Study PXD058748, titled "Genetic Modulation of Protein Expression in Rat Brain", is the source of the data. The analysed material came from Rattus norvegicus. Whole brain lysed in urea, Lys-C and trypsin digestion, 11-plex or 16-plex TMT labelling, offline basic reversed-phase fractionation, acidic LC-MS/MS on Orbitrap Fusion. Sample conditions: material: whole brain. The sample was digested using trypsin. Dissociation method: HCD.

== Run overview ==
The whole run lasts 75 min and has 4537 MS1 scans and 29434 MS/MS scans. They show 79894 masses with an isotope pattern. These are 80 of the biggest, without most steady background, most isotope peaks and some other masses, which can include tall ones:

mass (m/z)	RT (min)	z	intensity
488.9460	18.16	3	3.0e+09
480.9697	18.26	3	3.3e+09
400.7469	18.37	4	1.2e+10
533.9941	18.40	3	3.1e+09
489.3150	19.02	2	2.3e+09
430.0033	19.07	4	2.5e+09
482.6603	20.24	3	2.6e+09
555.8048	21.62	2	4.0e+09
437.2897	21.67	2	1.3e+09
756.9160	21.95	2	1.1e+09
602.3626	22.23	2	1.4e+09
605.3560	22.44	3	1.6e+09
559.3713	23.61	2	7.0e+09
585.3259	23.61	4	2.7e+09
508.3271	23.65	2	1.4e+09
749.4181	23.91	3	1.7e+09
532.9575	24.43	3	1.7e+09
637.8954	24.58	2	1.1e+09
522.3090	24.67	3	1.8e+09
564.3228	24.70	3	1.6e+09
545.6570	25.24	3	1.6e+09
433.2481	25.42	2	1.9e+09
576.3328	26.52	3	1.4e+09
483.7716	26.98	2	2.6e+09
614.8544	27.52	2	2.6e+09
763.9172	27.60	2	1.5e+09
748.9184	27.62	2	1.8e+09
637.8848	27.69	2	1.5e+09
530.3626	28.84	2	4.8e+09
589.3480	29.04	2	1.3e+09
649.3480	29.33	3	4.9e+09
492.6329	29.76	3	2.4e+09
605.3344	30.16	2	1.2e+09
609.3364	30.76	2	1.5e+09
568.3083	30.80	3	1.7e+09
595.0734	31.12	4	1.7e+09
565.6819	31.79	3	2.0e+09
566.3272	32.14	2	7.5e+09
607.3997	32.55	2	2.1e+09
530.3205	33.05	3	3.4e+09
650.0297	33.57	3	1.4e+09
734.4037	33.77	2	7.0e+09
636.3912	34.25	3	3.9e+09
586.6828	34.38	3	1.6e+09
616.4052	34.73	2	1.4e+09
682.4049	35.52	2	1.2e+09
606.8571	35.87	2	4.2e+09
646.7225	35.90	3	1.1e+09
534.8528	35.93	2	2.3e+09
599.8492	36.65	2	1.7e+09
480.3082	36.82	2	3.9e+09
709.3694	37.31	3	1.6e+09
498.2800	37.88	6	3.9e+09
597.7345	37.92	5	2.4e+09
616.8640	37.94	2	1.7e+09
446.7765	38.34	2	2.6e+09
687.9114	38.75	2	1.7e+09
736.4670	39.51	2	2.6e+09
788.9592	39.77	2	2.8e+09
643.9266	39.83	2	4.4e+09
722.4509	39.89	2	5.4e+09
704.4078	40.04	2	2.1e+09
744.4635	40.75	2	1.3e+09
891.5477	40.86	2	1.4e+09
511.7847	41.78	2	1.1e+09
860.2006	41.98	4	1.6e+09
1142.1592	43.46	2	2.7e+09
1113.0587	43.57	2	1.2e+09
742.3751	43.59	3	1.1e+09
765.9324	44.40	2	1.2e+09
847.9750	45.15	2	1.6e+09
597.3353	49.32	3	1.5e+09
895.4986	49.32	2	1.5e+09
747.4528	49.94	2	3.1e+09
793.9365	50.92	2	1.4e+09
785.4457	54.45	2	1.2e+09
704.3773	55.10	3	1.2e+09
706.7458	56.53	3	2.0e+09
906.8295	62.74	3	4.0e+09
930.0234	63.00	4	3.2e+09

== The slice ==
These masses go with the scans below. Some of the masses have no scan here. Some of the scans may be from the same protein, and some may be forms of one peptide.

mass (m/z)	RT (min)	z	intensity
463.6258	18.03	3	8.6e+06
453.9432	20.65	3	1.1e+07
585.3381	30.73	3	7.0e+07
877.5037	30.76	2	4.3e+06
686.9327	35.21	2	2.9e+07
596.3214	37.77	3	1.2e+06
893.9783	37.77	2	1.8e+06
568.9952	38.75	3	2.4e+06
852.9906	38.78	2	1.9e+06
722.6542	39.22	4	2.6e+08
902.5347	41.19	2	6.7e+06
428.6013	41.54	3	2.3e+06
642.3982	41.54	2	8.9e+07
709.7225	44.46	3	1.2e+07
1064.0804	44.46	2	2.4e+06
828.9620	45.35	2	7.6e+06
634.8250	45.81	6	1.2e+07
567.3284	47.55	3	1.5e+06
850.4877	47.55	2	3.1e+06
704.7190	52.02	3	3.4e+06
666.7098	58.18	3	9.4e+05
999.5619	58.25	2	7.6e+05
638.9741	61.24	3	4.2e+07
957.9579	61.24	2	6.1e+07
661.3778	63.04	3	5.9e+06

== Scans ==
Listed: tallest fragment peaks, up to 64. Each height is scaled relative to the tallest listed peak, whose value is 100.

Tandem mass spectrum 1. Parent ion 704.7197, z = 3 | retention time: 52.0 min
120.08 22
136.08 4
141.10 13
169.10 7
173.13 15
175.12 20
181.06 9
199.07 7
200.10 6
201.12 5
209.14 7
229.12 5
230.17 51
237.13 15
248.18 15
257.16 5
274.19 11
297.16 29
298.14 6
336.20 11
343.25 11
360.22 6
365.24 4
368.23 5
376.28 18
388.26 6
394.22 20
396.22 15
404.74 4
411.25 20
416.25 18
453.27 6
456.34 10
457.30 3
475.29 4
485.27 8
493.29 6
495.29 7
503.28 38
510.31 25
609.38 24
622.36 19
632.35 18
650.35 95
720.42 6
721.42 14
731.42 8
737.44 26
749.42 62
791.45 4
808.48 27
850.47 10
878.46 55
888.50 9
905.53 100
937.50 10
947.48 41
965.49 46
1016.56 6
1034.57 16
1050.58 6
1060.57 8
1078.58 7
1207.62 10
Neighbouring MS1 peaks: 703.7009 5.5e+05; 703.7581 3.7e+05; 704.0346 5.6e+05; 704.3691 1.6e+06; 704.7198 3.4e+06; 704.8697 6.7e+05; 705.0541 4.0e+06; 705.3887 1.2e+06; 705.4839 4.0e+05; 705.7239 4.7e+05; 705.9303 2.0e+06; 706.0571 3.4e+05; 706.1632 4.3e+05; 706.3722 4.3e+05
Peak identities:
- 175.12: y1+ +R
- 274.19: y2+ +V
- 411.25: y3+ +H
- 510.31: y4+ +V
- 609.38: y5+ +V
- 737.44: y6+ +Q
- 808.48: y7+ +A
- 905.53: y8+ +P
- 453.27: y8++
- 1034.57: y9+ +E
- 416.25: b1+ +[+229.1629]-W
- 503.28: b2+ +S
- 650.35: b3+ +F
- 749.42: b4+ +V
- 878.46: b5+ +E
- 965.49: b6+ +S
- 1078.58: b7+ +L
- 1207.62: b8+ +E
- 257.16: y2-NH3+
- 394.22: y3-NH3+
- 493.29: y4-NH3+
- 720.42: y6-NH3+
- 791.45: y7-NH3+
- 888.50: y8-NH3+
- 1016.56: y9-H2O+
- 485.27: b2-H2O+
- 632.35: b3-H2O+
- 947.48: b6-H2O+
- 1060.57: b7-H2O+
- 388.26: a1+
- 475.29: a2+
- 622.36: a3+
- 721.42: a4+
- 850.47: a5+
- 937.50: a6+
- 1050.58: a7+
- 141.10: internal PA-CO
- 169.10: internal PA
- 173.13: internal SL-CO
- 200.10: internal AQ
- 201.12: internal SL
- 209.14: internal VH-CO
- 229.12: internal VE
- 237.13: internal VH
- 297.16: internal PAQ
- 298.14: internal EPA
- 336.20: internal VVH
- 396.22: internal PAQV
- 495.29: internal PAQVV
- 120.08: F immonium
- 230.17: intact tag
Best match: [+229.1629]-WSFVESLEPAQVVHVR, confident, 99%
Source protein: Large ribosomal subunit protein mL45 (Mrpl45, A0A8I5ZTB9)

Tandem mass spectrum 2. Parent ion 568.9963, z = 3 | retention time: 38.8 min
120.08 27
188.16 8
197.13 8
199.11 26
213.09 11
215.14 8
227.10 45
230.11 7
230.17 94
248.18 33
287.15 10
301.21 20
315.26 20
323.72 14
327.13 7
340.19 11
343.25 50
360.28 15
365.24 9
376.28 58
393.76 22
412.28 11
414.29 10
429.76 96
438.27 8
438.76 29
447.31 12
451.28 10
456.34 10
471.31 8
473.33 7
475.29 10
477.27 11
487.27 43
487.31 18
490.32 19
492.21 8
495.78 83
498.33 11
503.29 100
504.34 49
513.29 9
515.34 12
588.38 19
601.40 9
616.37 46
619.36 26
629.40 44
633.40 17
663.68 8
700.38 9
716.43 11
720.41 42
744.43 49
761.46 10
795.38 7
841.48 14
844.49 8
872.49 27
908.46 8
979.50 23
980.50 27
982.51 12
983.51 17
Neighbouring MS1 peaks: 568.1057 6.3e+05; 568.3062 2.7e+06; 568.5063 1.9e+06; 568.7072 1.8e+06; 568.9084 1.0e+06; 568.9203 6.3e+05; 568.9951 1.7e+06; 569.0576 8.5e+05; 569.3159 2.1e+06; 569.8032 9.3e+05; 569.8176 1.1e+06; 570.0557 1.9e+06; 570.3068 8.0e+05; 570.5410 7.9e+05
Peak identities:
- 376.28: y1+ +K[+229.1629]
- 504.34: y2+ +Q
- 619.36: y3+ +D
- 720.41: y4+ +T
- 343.25: b1+ +[+229.1629]-L
- 503.29: b2+ +C[+57.0215]
- 616.37: b3+ +L
- 744.43: b4+ +Q
- 872.49: b5+ +Q
- 487.31: y2-NH3+
- 315.26: a1+
- 475.29: a2+
- 588.38: a3+
- 716.43: a4+
- 844.49: a5+
- 230.17: intact tag
Best match: [+229.1629]-LC[+57.0215]LQQITDQK[+229.1629], confident, 99%
Source protein: Leucine-rich repeat-containing protein 49 (Lrrc49, F7FG58)

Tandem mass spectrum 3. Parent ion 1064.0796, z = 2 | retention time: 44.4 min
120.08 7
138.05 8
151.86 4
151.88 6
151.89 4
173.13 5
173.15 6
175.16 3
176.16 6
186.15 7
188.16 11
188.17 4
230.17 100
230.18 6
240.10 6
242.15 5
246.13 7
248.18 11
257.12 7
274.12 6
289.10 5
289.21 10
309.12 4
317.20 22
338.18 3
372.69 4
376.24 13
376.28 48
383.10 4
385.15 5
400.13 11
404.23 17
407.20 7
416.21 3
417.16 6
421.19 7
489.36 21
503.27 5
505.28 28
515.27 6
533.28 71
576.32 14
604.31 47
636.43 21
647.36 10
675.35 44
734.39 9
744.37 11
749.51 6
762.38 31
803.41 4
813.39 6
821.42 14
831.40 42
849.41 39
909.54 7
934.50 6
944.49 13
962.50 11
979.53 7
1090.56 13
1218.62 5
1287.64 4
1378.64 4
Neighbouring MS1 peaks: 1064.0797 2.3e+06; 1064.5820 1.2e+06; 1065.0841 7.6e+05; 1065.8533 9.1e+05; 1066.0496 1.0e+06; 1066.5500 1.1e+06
Peak identities:
- 376.28: y1+ +K[+229.1629]
- 489.36: y2+ +L
- 636.43: y3+ +F
- 749.51: y4+ +L
- 909.54: y5+ +C[+57.0215]
- 317.20: b1+ +[+229.1629]-S
- 404.23: b2+ +S
- 533.28: b3+ +E
- 604.31: b4+ +A
- 675.35: b5+ +A
- 762.38: b6+ +S
- 849.41: b7+ +S
- 962.50: b8+ +I
- 1090.56: b9+ +Q
- 1218.62: b10+ +Q
- 1378.64: b11+ +C[+57.0215]
- 515.27: b3-H2O+
- 744.37: b6-H2O+
- 831.40: b7-H2O+
- 944.49: b8-H2O+
- 289.21: a1+
- 376.24: a2+
- 505.28: a3+
- 576.32: a4+
- 647.36: a5+
- 734.39: a6+
- 821.42: a7+
- 934.50: a8+
- 242.15: internal IQ
- 246.13: internal C[+57.0215]L-CO
- 257.12: internal QQ
- 274.12: internal C[+57.0215]L
- 289.10: internal QC[+57.0215]
- 417.16: internal QQC[+57.0215]
- 421.19: internal C[+57.0215]LF
- 120.08: F immonium
- 230.17: intact tag
Best match: [+229.1629]-SSEAASSIQQC[+57.0215]LFLK[+229.1629], confident, 99%
Source protein: E3 ubiquitin-protein ligase TRIM32 (Trim32, Q66H79)

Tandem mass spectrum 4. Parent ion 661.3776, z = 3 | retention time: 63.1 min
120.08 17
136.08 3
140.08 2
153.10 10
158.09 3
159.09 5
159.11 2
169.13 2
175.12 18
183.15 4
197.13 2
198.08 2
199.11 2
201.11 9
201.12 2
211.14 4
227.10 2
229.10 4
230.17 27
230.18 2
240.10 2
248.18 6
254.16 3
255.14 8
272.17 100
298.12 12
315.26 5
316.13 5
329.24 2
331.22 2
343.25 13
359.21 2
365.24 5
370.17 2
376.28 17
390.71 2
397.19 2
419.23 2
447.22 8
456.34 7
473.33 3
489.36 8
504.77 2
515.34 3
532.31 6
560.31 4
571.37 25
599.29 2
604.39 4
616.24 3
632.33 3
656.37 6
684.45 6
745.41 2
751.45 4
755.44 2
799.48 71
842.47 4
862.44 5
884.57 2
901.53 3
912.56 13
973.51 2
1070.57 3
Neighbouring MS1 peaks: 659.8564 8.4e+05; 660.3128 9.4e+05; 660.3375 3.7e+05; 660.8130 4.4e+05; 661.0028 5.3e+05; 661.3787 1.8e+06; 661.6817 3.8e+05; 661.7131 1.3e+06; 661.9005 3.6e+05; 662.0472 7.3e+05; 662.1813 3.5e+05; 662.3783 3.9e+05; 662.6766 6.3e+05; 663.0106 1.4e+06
Peak identities:
- 175.12: y1+ +R
- 272.17: y2+ +P
- 656.37: y6+
- 755.44: y7+ +V
- 842.47: y8+ +S
- 973.51: y9+ +M
- 1070.57: y10+ +P
- 343.25: b1+ +[+229.1629]-I
- 456.34: b2+ +L
- 571.37: b3+ +D
- 684.45: b4+ +I
- 799.48: b5+ +D
- 912.56: b6+ +I
- 158.09: y1-NH3+
- 254.16: y2-H2O+
- 255.14: y2-NH3+
- 370.17: y3-NH3+
- 315.26: a1+
- 884.57: a6+
- 183.15: internal IP-CO
- 201.11: internal PM-CO
- 211.14: internal IP
- 229.10: internal PM
- 298.12: internal PMS-H2O
- 316.13: internal PMS
- 230.17: intact tag
Best match: [+229.1629]-ILDIDIPMSVGVIDPR, confident, 99%
Source protein: RCG50655 (Tfcp2, A6KCK2)

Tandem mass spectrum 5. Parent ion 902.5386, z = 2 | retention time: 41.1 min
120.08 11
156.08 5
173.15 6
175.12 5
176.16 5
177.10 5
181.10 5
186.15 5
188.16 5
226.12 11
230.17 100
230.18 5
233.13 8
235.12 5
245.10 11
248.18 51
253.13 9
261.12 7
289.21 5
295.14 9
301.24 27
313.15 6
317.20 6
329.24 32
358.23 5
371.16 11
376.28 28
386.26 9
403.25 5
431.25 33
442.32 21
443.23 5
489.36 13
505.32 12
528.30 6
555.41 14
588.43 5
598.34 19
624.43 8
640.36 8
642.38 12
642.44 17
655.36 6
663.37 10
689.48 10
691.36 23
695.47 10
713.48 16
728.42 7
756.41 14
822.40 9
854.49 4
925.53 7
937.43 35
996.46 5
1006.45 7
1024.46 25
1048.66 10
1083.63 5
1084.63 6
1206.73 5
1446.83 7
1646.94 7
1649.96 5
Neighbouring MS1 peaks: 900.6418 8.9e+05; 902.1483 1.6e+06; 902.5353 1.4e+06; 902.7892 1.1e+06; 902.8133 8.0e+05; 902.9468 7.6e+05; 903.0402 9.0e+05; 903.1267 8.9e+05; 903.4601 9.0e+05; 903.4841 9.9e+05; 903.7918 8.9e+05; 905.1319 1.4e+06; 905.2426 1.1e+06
Peak identities:
- 376.28: y1+ +K[+229.1629]
- 489.36: y2+ +L
- 588.43: y3+ +V
- 689.48: y4+ +T
- 1048.66: y7+ +PYV
- 1206.73: y9+ +GT
- 329.24: b1+ +[+229.1629]-V
- 386.26: b2+ +G
- 598.34: b4+ +PD
- 655.36: b5+ +G
- 756.41: b6+ +T
- 301.24: a1+
- 728.42: a6+
- 371.16: internal PDGT
- 230.17: intact tag
Best match: [+229.1629]-VGPDGTPYVTVLK[+229.1629], confident, 99%
Source protein: Fibroblast growth factor receptor (Fgfr3, A0A0G2K210)

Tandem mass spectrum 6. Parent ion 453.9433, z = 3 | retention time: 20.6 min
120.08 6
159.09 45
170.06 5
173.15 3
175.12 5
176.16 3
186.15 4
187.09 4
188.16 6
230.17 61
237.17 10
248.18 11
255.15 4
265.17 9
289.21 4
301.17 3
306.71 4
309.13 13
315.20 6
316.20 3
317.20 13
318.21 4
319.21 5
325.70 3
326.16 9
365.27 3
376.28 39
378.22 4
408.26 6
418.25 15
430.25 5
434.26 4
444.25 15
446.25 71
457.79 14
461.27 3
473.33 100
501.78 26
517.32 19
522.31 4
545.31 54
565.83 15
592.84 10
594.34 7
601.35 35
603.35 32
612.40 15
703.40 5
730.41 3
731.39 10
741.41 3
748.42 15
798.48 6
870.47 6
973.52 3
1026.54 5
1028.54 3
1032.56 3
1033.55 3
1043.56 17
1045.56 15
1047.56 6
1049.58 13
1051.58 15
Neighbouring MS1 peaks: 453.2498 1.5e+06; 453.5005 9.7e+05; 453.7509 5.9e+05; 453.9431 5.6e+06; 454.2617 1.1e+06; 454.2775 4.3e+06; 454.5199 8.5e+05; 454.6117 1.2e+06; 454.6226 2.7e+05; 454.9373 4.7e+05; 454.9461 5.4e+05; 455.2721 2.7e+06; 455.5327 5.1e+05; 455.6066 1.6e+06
Peak identities:
- 376.28: y1+ +K[+229.1629]
- 473.33: y2+ +P
- 237.17: y2++
- 408.26: y4++ +WR
- 457.79: y5++ +V
- 522.31: y6++ +E
- 317.20: b1+ +[+229.1629]-S
- 446.25: b2+ +E
- 545.31: b3+ +V
- 731.39: b4+ +W
- 444.25: b5++ +R
- 612.40: y3-NH3+
- 306.71: y3-NH3++
- 798.48: y4-NH3+
- 870.47: b5-NH3+
- 289.21: a1+
- 418.25: a2+
- 517.32: a3+
- 703.40: a4+
- 159.09: W immonium
- 230.17: intact tag
Best match: [+229.1629]-SEVWRPK[+229.1629], confident, 99%
Source protein: Metabolism of cobalamin associated A (Mmaa, A0ABK0LT57)

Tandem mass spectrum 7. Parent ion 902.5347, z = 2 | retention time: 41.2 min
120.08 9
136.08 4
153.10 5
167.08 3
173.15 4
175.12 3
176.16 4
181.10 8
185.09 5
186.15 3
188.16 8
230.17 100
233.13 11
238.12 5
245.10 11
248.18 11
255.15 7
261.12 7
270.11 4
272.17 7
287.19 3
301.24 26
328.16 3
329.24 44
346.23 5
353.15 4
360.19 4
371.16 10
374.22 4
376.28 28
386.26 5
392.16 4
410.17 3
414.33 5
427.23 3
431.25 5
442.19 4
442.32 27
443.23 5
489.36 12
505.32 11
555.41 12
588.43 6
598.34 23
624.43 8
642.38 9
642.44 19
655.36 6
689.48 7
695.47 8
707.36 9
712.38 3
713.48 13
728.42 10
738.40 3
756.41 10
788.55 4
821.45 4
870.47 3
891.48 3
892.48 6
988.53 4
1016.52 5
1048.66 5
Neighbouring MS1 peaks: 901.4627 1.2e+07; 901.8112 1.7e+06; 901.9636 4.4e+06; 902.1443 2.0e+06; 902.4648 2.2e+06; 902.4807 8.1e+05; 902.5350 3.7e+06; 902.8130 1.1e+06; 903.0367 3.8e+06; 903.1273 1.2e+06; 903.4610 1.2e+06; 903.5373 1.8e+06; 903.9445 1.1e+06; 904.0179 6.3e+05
The same precursor as scan 5 and at about the same time. Shared peaks include scan 5's b4+, b5+, b6+, y1+, y2+, y3+, y4+ and y7+.
Peak identities:
- 376.28: y1+ +K[+229.1629]
- 489.36: y2+ +L
- 588.43: y3+ +V
- 689.48: y4+ +T
- 788.55: y5+ +V
- 1048.66: y7+ +PY
- 329.24: b1+ +[+229.1629]-V
- 386.26: b2+ +G
- 598.34: b4+ +PD
- 655.36: b5+ +G
- 756.41: b6+ +T
- 1016.52: b8+ +PY
- 738.40: b6-H2O+
- 301.24: a1+
- 728.42: a6+
- 988.53: a8+
- 270.11: internal GPD
- 360.19: internal PYV
- 371.16: internal PDGT
- 136.08: Y immonium
- 230.17: intact tag
Best match: [+229.1629]-VGPDGTPYVTVLK[+229.1629], confident, 99%
Source protein: Fibroblast growth factor receptor (Fgfr3, A0A0G2K210)

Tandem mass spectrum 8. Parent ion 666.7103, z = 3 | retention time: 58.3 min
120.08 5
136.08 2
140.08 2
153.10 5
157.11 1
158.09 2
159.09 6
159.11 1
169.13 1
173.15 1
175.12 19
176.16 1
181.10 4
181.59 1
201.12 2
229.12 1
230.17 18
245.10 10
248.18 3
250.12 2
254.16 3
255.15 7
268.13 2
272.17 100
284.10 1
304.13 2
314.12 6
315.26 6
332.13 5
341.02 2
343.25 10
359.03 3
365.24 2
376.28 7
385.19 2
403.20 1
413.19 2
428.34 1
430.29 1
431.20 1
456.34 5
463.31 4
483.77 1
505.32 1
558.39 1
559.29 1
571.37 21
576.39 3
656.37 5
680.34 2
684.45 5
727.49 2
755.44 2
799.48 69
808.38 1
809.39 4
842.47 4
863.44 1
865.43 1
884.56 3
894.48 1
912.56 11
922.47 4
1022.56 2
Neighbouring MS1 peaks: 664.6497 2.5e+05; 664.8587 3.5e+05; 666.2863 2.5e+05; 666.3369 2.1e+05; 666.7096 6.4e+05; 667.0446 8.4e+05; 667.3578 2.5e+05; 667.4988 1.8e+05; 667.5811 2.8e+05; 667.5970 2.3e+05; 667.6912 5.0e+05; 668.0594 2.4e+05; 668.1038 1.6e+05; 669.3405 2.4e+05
Against scan 4, the neutral mass is about 16.00 Da heavier. The peaks in common include that scan's b4+, b5+, b6+, y1+, y2+, y6+, y7+ and y8+.
Peak identities:
- 175.12: y1+ +R
- 272.17: y2+ +P
- 656.37: y6+
- 755.44: y7+ +V
- 842.47: y8+ +S
- 343.25: b1+ +[+229.1629]-I
- 456.34: b2+ +L
- 571.37: b3+ +D
- 684.45: b4+ +I
- 799.48: b5+ +D
- 912.56: b6+ +I
- 157.11: y1-H2O+
- 158.09: y1-NH3+
- 254.16: y2-H2O+
- 255.15: y2-NH3+
- 1022.56: y10-CH4SO+
- 315.26: a1+
- 428.34: a2+
- 884.56: a6+
- 201.12: internal LD-CO
- 229.12: internal LD
- 245.10: internal PM[+15.9949]
- 314.12: internal PM[+15.9949]S-H2O
- 332.13: internal PM[+15.9949]S
- 431.20: internal PM[+15.9949]SV
- 230.17: intact tag
Best match: [+229.1629]-ILDIDIPM[+15.9949]SVGVIDPR, confident, 99%
Source protein: RCG50655 (Tfcp2, A6KCK2)
Probable second peptide in the scan: [+229.1629]-AYTDELWNMALSK[+229.1629], charge 3, m/z 667.36; its peaks: y1+ 376.28, y2+ 463.31, y3+ 576.39, b4+ 680.34, b5+ 809.39, b6+ 922.47

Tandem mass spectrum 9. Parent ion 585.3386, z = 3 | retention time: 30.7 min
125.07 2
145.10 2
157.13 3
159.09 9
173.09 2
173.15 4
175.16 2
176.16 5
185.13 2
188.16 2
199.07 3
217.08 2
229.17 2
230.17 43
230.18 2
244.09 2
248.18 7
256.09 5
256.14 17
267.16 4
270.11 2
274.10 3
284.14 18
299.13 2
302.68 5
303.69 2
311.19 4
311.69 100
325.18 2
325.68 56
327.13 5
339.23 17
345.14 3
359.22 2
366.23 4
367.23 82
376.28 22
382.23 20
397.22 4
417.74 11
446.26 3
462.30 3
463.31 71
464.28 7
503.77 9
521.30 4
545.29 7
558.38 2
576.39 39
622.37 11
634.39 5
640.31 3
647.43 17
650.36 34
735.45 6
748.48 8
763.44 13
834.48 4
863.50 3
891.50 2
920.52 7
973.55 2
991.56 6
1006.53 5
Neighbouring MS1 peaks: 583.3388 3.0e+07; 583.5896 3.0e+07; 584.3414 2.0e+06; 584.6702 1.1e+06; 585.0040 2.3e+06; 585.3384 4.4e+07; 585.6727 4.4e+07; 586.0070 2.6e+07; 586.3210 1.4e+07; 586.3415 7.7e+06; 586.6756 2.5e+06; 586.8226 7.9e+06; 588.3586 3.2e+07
Peak identities:
- 376.28: y1+ +K[+229.1629]
- 463.31: y2+ +S
- 576.39: y3+ +L
- 647.43: y4+ +A
- 748.48: y5+ +T
- 863.50: y6+ +D
- 920.52: y7+ +G
- 991.56: y8+ +A
- 367.23: b1+ +[+229.1629]-H
- 464.28: b2+ +P
- 650.36: b3+ +W
- 325.68: b3++
- 763.44: b4+ +I
- 382.23: b4++
- 834.48: b5+ +A
- 417.74: b5++
- 891.50: b6+ +G
- 446.26: b6++
- 1006.53: b7+ +D
- 503.77: b7++
- 558.38: y3-H2O+
- 366.23: y5-NH3++
- 973.55: y8-H2O+
- 545.29: b8-H2O++
- 339.23: a1+
- 622.37: a3+
- 735.45: a4+
- 145.10: internal TA-CO
- 157.13: internal IA-CO
- 173.09: internal TA
- 185.13: internal IA
- 199.07: internal DT-H2O
- 217.08: internal DT
- 244.09: internal AGD
- 256.09: internal GDT-H2O
- 256.14: internal PW-CO
- 274.10: internal GDT
- 284.14: internal PW
- 345.14: internal AGDT
- 397.22: internal PWI
- 640.31: internal PWIAGD
- 159.09: W immonium
- 230.17: intact tag
Best match: [+229.1629]-HPWIAGDTALSK[+229.1629], confident, 99%
Source protein: calcium/calmodulin-dependent protein kinase (Camk1d, A6JLY7)

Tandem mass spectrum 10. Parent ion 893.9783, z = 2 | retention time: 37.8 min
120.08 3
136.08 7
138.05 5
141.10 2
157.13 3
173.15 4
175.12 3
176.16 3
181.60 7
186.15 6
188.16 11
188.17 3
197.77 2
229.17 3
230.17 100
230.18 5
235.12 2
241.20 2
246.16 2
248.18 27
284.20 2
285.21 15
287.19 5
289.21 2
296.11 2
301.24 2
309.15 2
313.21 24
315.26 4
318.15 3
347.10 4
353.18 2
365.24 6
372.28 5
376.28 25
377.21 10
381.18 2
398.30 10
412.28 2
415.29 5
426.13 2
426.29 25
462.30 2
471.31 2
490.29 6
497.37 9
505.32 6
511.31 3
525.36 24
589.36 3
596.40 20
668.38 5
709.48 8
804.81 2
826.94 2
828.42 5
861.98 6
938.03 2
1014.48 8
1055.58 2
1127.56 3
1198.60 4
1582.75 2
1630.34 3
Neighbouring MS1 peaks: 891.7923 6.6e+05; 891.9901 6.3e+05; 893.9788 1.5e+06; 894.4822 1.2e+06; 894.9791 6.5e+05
Peak identities:
- 376.28: y1+ +K[+229.1629]
- 505.32: y2+ +E
- 668.38: y3+ +Y
- 828.42: y4+ +C[+57.0215]
- 1014.48: y6+ +GE
- 1127.56: y7+ +L
- 1198.60: y8+ +A
- 377.21: b1+ +[+229.1629]-M[+15.9949]
- 490.29: b2+ +L
- 589.36: b3+ +V
- 426.29: b2-CH4SO+
- 525.36: b3-CH4SO+
- 596.40: b4-CH4SO+
- 709.48: b5-CH4SO+
- 1055.58: b8-CH4SO+
- 462.30: a2+
- 861.98: p-CH4SO++
- 136.08: Y immonium
- 230.17: intact tag
Best match: [+229.1629]-M[+15.9949]LVALGEC[+57.0215]YEK[+229.1629], confident, 99%
Source protein: Cell division cycle protein 23 homolog (Cdc23, A6J2V5)

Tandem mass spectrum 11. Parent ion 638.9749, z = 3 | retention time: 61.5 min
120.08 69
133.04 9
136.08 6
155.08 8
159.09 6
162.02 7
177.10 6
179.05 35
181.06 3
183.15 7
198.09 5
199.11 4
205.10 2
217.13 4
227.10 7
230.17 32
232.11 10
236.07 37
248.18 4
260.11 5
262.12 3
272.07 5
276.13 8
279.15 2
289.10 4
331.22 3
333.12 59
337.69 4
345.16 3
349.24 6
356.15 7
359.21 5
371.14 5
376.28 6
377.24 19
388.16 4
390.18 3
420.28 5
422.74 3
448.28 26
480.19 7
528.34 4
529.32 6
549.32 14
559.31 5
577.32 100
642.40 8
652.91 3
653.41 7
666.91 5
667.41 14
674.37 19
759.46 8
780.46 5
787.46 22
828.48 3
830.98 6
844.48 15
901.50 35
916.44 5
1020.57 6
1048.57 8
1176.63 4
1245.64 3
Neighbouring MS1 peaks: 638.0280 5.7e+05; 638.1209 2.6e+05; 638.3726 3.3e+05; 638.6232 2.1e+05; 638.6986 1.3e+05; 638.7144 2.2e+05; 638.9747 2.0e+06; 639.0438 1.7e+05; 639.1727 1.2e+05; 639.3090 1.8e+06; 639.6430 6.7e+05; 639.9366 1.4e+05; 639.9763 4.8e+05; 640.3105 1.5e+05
Peak identities:
- 179.05: y1+ +C[+57.0215]
- 236.07: y2+ +G
- 333.12: y3+ +P
- 480.19: y4+ +F
- 377.24: b1+ +[+229.1629]-F
- 448.28: b2+ +A
- 577.32: b3+ +E
- 674.37: b4+ +P
- 787.46: b5+ +I
- 844.48: b6+ +G
- 901.50: b7+ +G
- 1048.57: b8+ +F
- 1176.63: b9+ +Q
- 559.31: b3-H2O+
- 349.24: a1+
- 420.28: a2+
- 549.32: a3+
- 759.46: a5+
- 1020.57: a8+
- 155.08: internal PG
- 177.10: internal GF-CO
- 199.11: internal EP-CO
- 205.10: internal GF
- 227.10: internal EP
- 232.11: internal C[+57.0215]V-CO
- 260.11: internal C[+57.0215]V
- 262.12: internal GGF
- 276.13: internal FQ
- 289.10: internal QC[+57.0215]
- 388.16: internal QC[+57.0215]V
- 390.18: internal GGFQ
- 120.08: F immonium
- 133.04: C(cam) immonium
- 230.17: intact tag
Best match: [+229.1629]-FAEPIGGFQC[+57.0215]VFPGC[+57.0215], confident, 99%
Source protein: Protein phosphatase methylesterase 1 (Ppme1, Q4FZT2)

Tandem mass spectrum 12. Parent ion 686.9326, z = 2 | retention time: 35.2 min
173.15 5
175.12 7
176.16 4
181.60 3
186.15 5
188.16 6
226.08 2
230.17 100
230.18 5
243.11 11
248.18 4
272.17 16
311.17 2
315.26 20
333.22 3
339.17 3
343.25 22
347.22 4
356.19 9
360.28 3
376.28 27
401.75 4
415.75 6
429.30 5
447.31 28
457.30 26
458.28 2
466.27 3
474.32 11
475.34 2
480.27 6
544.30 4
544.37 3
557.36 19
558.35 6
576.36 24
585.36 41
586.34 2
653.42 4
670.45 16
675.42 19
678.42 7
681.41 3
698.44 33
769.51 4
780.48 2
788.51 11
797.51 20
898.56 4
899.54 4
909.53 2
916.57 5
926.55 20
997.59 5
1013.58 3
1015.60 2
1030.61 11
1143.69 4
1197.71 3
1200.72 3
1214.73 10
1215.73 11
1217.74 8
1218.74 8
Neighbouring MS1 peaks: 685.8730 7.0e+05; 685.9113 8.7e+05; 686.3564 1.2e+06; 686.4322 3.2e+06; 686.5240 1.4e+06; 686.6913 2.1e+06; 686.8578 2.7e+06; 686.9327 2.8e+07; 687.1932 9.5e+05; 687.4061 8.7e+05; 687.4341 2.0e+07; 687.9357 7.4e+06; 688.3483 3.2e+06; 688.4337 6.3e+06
Peak identities:
- 376.28: y1+ +K[+229.1629]
- 447.31: y2+ +A
- 576.36: y3+ +E
- 675.42: y4+ +V
- 788.51: y5+ +L
- 916.57: y6+ +Q
- 1030.61: y7+ +N
- 343.25: b1+ +[+229.1629]-L
- 457.30: b2+ +N
- 585.36: b3+ +Q
- 698.44: b4+ +L
- 797.51: b5+ +V
- 926.55: b6+ +E
- 997.59: b7+ +A
- 558.35: y3-H2O+
- 898.56: y6-H2O+
- 899.54: y6-NH3+
- 1013.58: y7-NH3+
- 681.41: b4-NH3+
- 780.48: b5-NH3+
- 909.53: b6-NH3+
- 315.26: a1+
- 429.30: a2+
- 557.36: a3+
- 670.45: a4+
- 769.51: a5+
- 678.42: p-NH3++
- 243.11: internal NQ
- 356.19: internal NQL
- 230.17: intact tag
Best match: [+229.1629]-LNQLVEAK[+229.1629], confident, 99%
Source protein: Cell division cycle protein 23 homolog (Cdc23, A6J2V5)

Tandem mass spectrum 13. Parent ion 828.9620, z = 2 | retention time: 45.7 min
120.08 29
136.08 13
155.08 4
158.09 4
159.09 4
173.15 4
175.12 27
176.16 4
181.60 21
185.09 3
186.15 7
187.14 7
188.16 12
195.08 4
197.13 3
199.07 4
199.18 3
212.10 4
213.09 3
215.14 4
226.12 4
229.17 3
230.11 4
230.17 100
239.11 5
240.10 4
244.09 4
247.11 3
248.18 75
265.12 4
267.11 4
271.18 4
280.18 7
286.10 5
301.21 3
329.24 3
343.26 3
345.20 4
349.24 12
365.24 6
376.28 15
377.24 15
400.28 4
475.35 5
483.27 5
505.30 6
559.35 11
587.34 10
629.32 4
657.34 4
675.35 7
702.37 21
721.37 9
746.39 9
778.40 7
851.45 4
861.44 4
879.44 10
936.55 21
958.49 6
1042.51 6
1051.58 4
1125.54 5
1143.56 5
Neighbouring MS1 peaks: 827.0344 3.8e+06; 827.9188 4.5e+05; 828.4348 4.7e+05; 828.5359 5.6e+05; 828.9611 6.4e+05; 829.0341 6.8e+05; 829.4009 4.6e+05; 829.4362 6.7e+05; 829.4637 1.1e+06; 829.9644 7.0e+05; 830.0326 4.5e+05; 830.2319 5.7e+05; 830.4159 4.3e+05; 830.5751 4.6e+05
Peak identities:
- 175.12: y1+ +R
- 936.55: y8+
- 1051.58: y9+ +D
- 377.24: b1+ +[+229.1629]-F
- 505.30: b2+ +Q
- 721.37: b4+ +TD
- 778.40: b5+ +G
- 879.44: b6+ +T
- 1042.51: b7+ +Y
- 1143.56: b8+ +T
- 158.09: y1-NH3+
- 271.18: y2-NH3+
- 861.44: b6-H2O+
- 1125.54: b8-H2O+
- 349.24: a1+
- 851.45: a6+
- 120.08: F immonium
- 136.08: Y immonium
- 230.17: intact tag
Best match: [+229.1629]-FQTDGTYTLIIR, confident, 99%
Source protein: 26S proteasome non-ATPase regulatory subunit 3 (Psmd3, A6HIT6)

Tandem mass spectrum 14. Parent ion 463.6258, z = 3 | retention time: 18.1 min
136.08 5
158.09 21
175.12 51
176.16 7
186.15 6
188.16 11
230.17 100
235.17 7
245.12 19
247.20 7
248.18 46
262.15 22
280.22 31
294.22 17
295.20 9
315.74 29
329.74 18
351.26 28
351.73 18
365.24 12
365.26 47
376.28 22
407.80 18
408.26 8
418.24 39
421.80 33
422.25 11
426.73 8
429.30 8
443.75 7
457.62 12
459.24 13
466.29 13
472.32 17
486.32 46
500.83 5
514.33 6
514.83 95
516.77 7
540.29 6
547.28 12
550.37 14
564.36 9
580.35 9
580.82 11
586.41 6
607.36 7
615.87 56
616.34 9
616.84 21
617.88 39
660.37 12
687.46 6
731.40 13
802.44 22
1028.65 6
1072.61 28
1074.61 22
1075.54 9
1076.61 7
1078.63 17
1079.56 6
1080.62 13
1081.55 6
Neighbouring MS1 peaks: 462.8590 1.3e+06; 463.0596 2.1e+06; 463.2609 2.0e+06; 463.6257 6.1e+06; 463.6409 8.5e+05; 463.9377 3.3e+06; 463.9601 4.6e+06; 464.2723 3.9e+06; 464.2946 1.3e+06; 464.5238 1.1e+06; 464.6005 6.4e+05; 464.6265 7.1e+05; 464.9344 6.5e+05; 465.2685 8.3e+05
Peak identities:
- 175.12: y1+ +R
- 262.15: y2+ +S
- 418.24: y4+ +GV
- 547.28: y5+ +E
- 660.37: y6+ +L
- 731.40: y7+ +A
- 802.44: y8+ +A
- 294.22: b1++ +[+229.1629]-K[+229.1629]
- 329.74: b2++ +A
- 365.26: b3++ +A
- 421.80: b4++ +L
- 486.32: b5++ +E
- 1028.65: b6+ +G
- 514.83: b6++
- 564.36: b7++ +V
- 158.09: y1-NH3+
- 245.12: y2-NH3+
- 457.62: p-H2O+++
- 230.17: intact tag
Best match: [+229.1629]-K[+229.1629]AALEGVSR, confident, 99%
Source protein: E3 ubiquitin-protein ligase TRIM32 (Trim32, Q66H79)

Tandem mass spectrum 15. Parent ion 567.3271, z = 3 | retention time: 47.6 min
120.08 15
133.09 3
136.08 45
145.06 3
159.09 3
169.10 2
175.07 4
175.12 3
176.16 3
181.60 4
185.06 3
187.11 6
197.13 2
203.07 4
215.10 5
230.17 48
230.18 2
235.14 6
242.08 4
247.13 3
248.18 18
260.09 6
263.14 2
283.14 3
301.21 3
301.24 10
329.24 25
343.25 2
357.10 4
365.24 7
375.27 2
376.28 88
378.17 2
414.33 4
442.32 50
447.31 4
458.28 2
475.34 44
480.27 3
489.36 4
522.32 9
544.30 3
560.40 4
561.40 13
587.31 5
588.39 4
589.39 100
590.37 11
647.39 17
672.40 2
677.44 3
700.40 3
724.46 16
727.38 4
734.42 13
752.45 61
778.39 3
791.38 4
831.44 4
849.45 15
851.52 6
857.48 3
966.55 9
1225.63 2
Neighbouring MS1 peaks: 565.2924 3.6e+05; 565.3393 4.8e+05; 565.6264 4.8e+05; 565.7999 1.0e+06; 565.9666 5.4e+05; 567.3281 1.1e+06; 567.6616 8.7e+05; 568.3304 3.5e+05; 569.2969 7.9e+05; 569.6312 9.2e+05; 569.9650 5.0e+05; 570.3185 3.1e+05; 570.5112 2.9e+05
Peak identities:
- 376.28: y1+ +K[+229.1629]
- 475.34: y2+ +V
- 590.37: y3+ +D
- 647.39: y4+ +G
- 734.42: y5+ +S
- 849.45: y6+ +D
- 329.24: b1+ +[+229.1629]-V
- 442.32: b2+ +L
- 589.39: b3+ +F
- 752.45: b4+ +Y
- 851.52: b5+ +V
- 966.55: b6+ +D
- 1225.63: b9+ +SGD
- 831.44: y6-H2O+
- 301.24: a1+
- 414.33: a2+
- 561.40: a3+
- 724.46: a4+
- 145.06: internal SG
- 175.07: internal DS-CO
- 185.06: internal DS-H2O
- 187.11: internal VD-CO
- 203.07: internal DS
- 215.10: internal VD
- 235.14: internal YV-CO
- 242.08: internal DSG-H2O
- 260.09: internal DSG
- 263.14: internal YV
- 378.17: internal YVD
- 120.08: F immonium
- 136.08: Y immonium
- 230.17: intact tag
Best match: [+229.1629]-VLFYVDSGDVK[+229.1629], confident, 99%
Source protein: Complement component C7 (C7, A0ABK0M8W6)

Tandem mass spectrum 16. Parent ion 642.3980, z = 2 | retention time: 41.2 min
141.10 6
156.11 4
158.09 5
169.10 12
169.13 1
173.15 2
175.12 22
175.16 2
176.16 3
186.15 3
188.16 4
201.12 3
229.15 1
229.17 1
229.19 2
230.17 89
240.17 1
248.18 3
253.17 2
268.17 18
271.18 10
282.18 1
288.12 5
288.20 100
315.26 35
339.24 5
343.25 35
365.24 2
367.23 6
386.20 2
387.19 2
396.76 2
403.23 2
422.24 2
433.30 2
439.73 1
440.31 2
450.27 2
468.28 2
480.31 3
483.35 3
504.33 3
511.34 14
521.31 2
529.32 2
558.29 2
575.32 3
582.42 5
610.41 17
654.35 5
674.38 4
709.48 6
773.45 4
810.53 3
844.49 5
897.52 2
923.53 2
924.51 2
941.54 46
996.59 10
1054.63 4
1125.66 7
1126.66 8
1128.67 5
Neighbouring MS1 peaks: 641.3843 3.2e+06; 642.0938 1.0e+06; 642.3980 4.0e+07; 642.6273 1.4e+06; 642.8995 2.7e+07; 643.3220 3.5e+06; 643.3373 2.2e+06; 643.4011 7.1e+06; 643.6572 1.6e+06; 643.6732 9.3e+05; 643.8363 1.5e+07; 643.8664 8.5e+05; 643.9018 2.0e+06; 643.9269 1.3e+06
Peak identities:
- 175.12: y1+ +R
- 288.20: y2+ +L
- 403.23: y3+ +D
- 575.32: y5+ +TA
- 674.38: y6+ +V
- 773.45: y7+ +V
- 844.49: y8+ +A
- 941.54: y9+ +P
- 343.25: b1+ +[+229.1629]-L
- 440.31: b2+ +P
- 511.34: b3+ +A
- 610.41: b4+ +V
- 709.48: b5+ +V
- 810.53: b6+ +T
- 996.59: b8+ +AD
- 158.09: y1-NH3+
- 271.18: y2-NH3+
- 386.20: y3-NH3+
- 558.29: y5-NH3+
- 923.53: y9-H2O+
- 924.51: y9-NH3+
- 315.26: a1+
- 483.35: a3+
- 582.42: a4+
- 141.10: internal PA-CO
- 169.10: internal PA
- 201.12: internal VT
- 268.17: internal PAV
- 288.12: internal TAD
- 367.23: internal PAVV
- 387.19: internal VTAD
- 468.28: internal PAVVT
- 230.17: intact tag
Best match: [+229.1629]-LPAVVTADLR, confident, 99%
Source protein: Electron transfer flavoprotein subunit beta (Etfb, Q68FU3)

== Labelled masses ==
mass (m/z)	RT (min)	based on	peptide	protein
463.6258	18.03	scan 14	[+229.1629]-K[+229.1629]AALEGVSR	Trim32
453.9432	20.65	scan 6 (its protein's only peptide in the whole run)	[+229.1629]-SEVWRPK[+229.1629]	Mmaa (rests on one peptide)
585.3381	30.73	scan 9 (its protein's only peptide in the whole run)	[+229.1629]-HPWIAGDTALSK[+229.1629]	Camk1d (rests on one peptide)
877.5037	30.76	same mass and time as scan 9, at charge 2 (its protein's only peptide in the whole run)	[+229.1629]-HPWIAGDTALSK[+229.1629]	Camk1d (rests on one peptide)
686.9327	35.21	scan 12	[+229.1629]-LNQLVEAK[+229.1629]	Cdc23
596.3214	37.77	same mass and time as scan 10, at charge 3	[+229.1629]-M[+15.9949]LVALGEC[+57.0215]YEK[+229.1629]	Cdc23
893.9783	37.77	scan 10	[+229.1629]-M[+15.9949]LVALGEC[+57.0215]YEK[+229.1629]	Cdc23
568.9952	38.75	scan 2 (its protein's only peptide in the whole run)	[+229.1629]-LC[+57.0215]LQQITDQK[+229.1629]	Lrrc49 (rests on one peptide)
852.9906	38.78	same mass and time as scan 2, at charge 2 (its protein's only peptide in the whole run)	[+229.1629]-LC[+57.0215]LQQITDQK[+229.1629]	Lrrc49 (rests on one peptide)
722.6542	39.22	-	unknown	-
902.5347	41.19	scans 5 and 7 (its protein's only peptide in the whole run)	[+229.1629]-VGPDGTPYVTVLK[+229.1629]	Fgfr3 (rests on one peptide)
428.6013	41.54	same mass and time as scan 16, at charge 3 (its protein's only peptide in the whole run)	[+229.1629]-LPAVVTADLR	Etfb (rests on one peptide)
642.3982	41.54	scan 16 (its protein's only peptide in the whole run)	[+229.1629]-LPAVVTADLR	Etfb (rests on one peptide)
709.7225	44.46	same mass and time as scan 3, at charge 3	[+229.1629]-SSEAASSIQQC[+57.0215]LFLK[+229.1629]	Trim32
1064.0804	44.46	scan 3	[+229.1629]-SSEAASSIQQC[+57.0215]LFLK[+229.1629]	Trim32
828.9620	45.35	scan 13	[+229.1629]-FQTDGTYTLIIR	Psmd3
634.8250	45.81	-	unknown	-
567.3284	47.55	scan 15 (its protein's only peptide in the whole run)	[+229.1629]-VLFYVDSGDVK[+229.1629]	Complement component C7 (A0ABK0M8W6) (rests on one peptide)
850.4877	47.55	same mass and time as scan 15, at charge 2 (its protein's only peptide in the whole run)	[+229.1629]-VLFYVDSGDVK[+229.1629]	Complement component C7 (A0ABK0M8W6) (rests on one peptide)
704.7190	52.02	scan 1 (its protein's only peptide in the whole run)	[+229.1629]-WSFVESLEPAQVVHVR	Mrpl45 (rests on one peptide)
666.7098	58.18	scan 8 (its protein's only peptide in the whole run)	[+229.1629]-ILDIDIPM[+15.9949]SVGVIDPR	Tfcp2 (rests on one peptide)
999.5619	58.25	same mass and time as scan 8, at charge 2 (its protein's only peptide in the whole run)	[+229.1629]-ILDIDIPM[+15.9949]SVGVIDPR	Tfcp2 (rests on one peptide)
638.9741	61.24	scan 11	[+229.1629]-FAEPIGGFQC[+57.0215]VFPGC[+57.0215]	Ppme1
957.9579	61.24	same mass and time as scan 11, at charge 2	[+229.1629]-FAEPIGGFQC[+57.0215]VFPGC[+57.0215]	Ppme1
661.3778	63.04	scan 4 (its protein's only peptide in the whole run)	[+229.1629]-ILDIDIPMSVGVIDPR	Tfcp2 (rests on one peptide)

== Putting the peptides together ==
- Scans 3 and 14: 2 peptides of E3 ubiquitin-protein ligase TRIM32 (Trim32, Q66H79). These scans cover residues 168-176 and 347-361 of its 655 residues.
- Scans 10 and 12: 2 peptides of Cell division cycle protein 23 homolog (Cdc23, A6J2V5). These scans cover residues 435-453 of its 571 residues.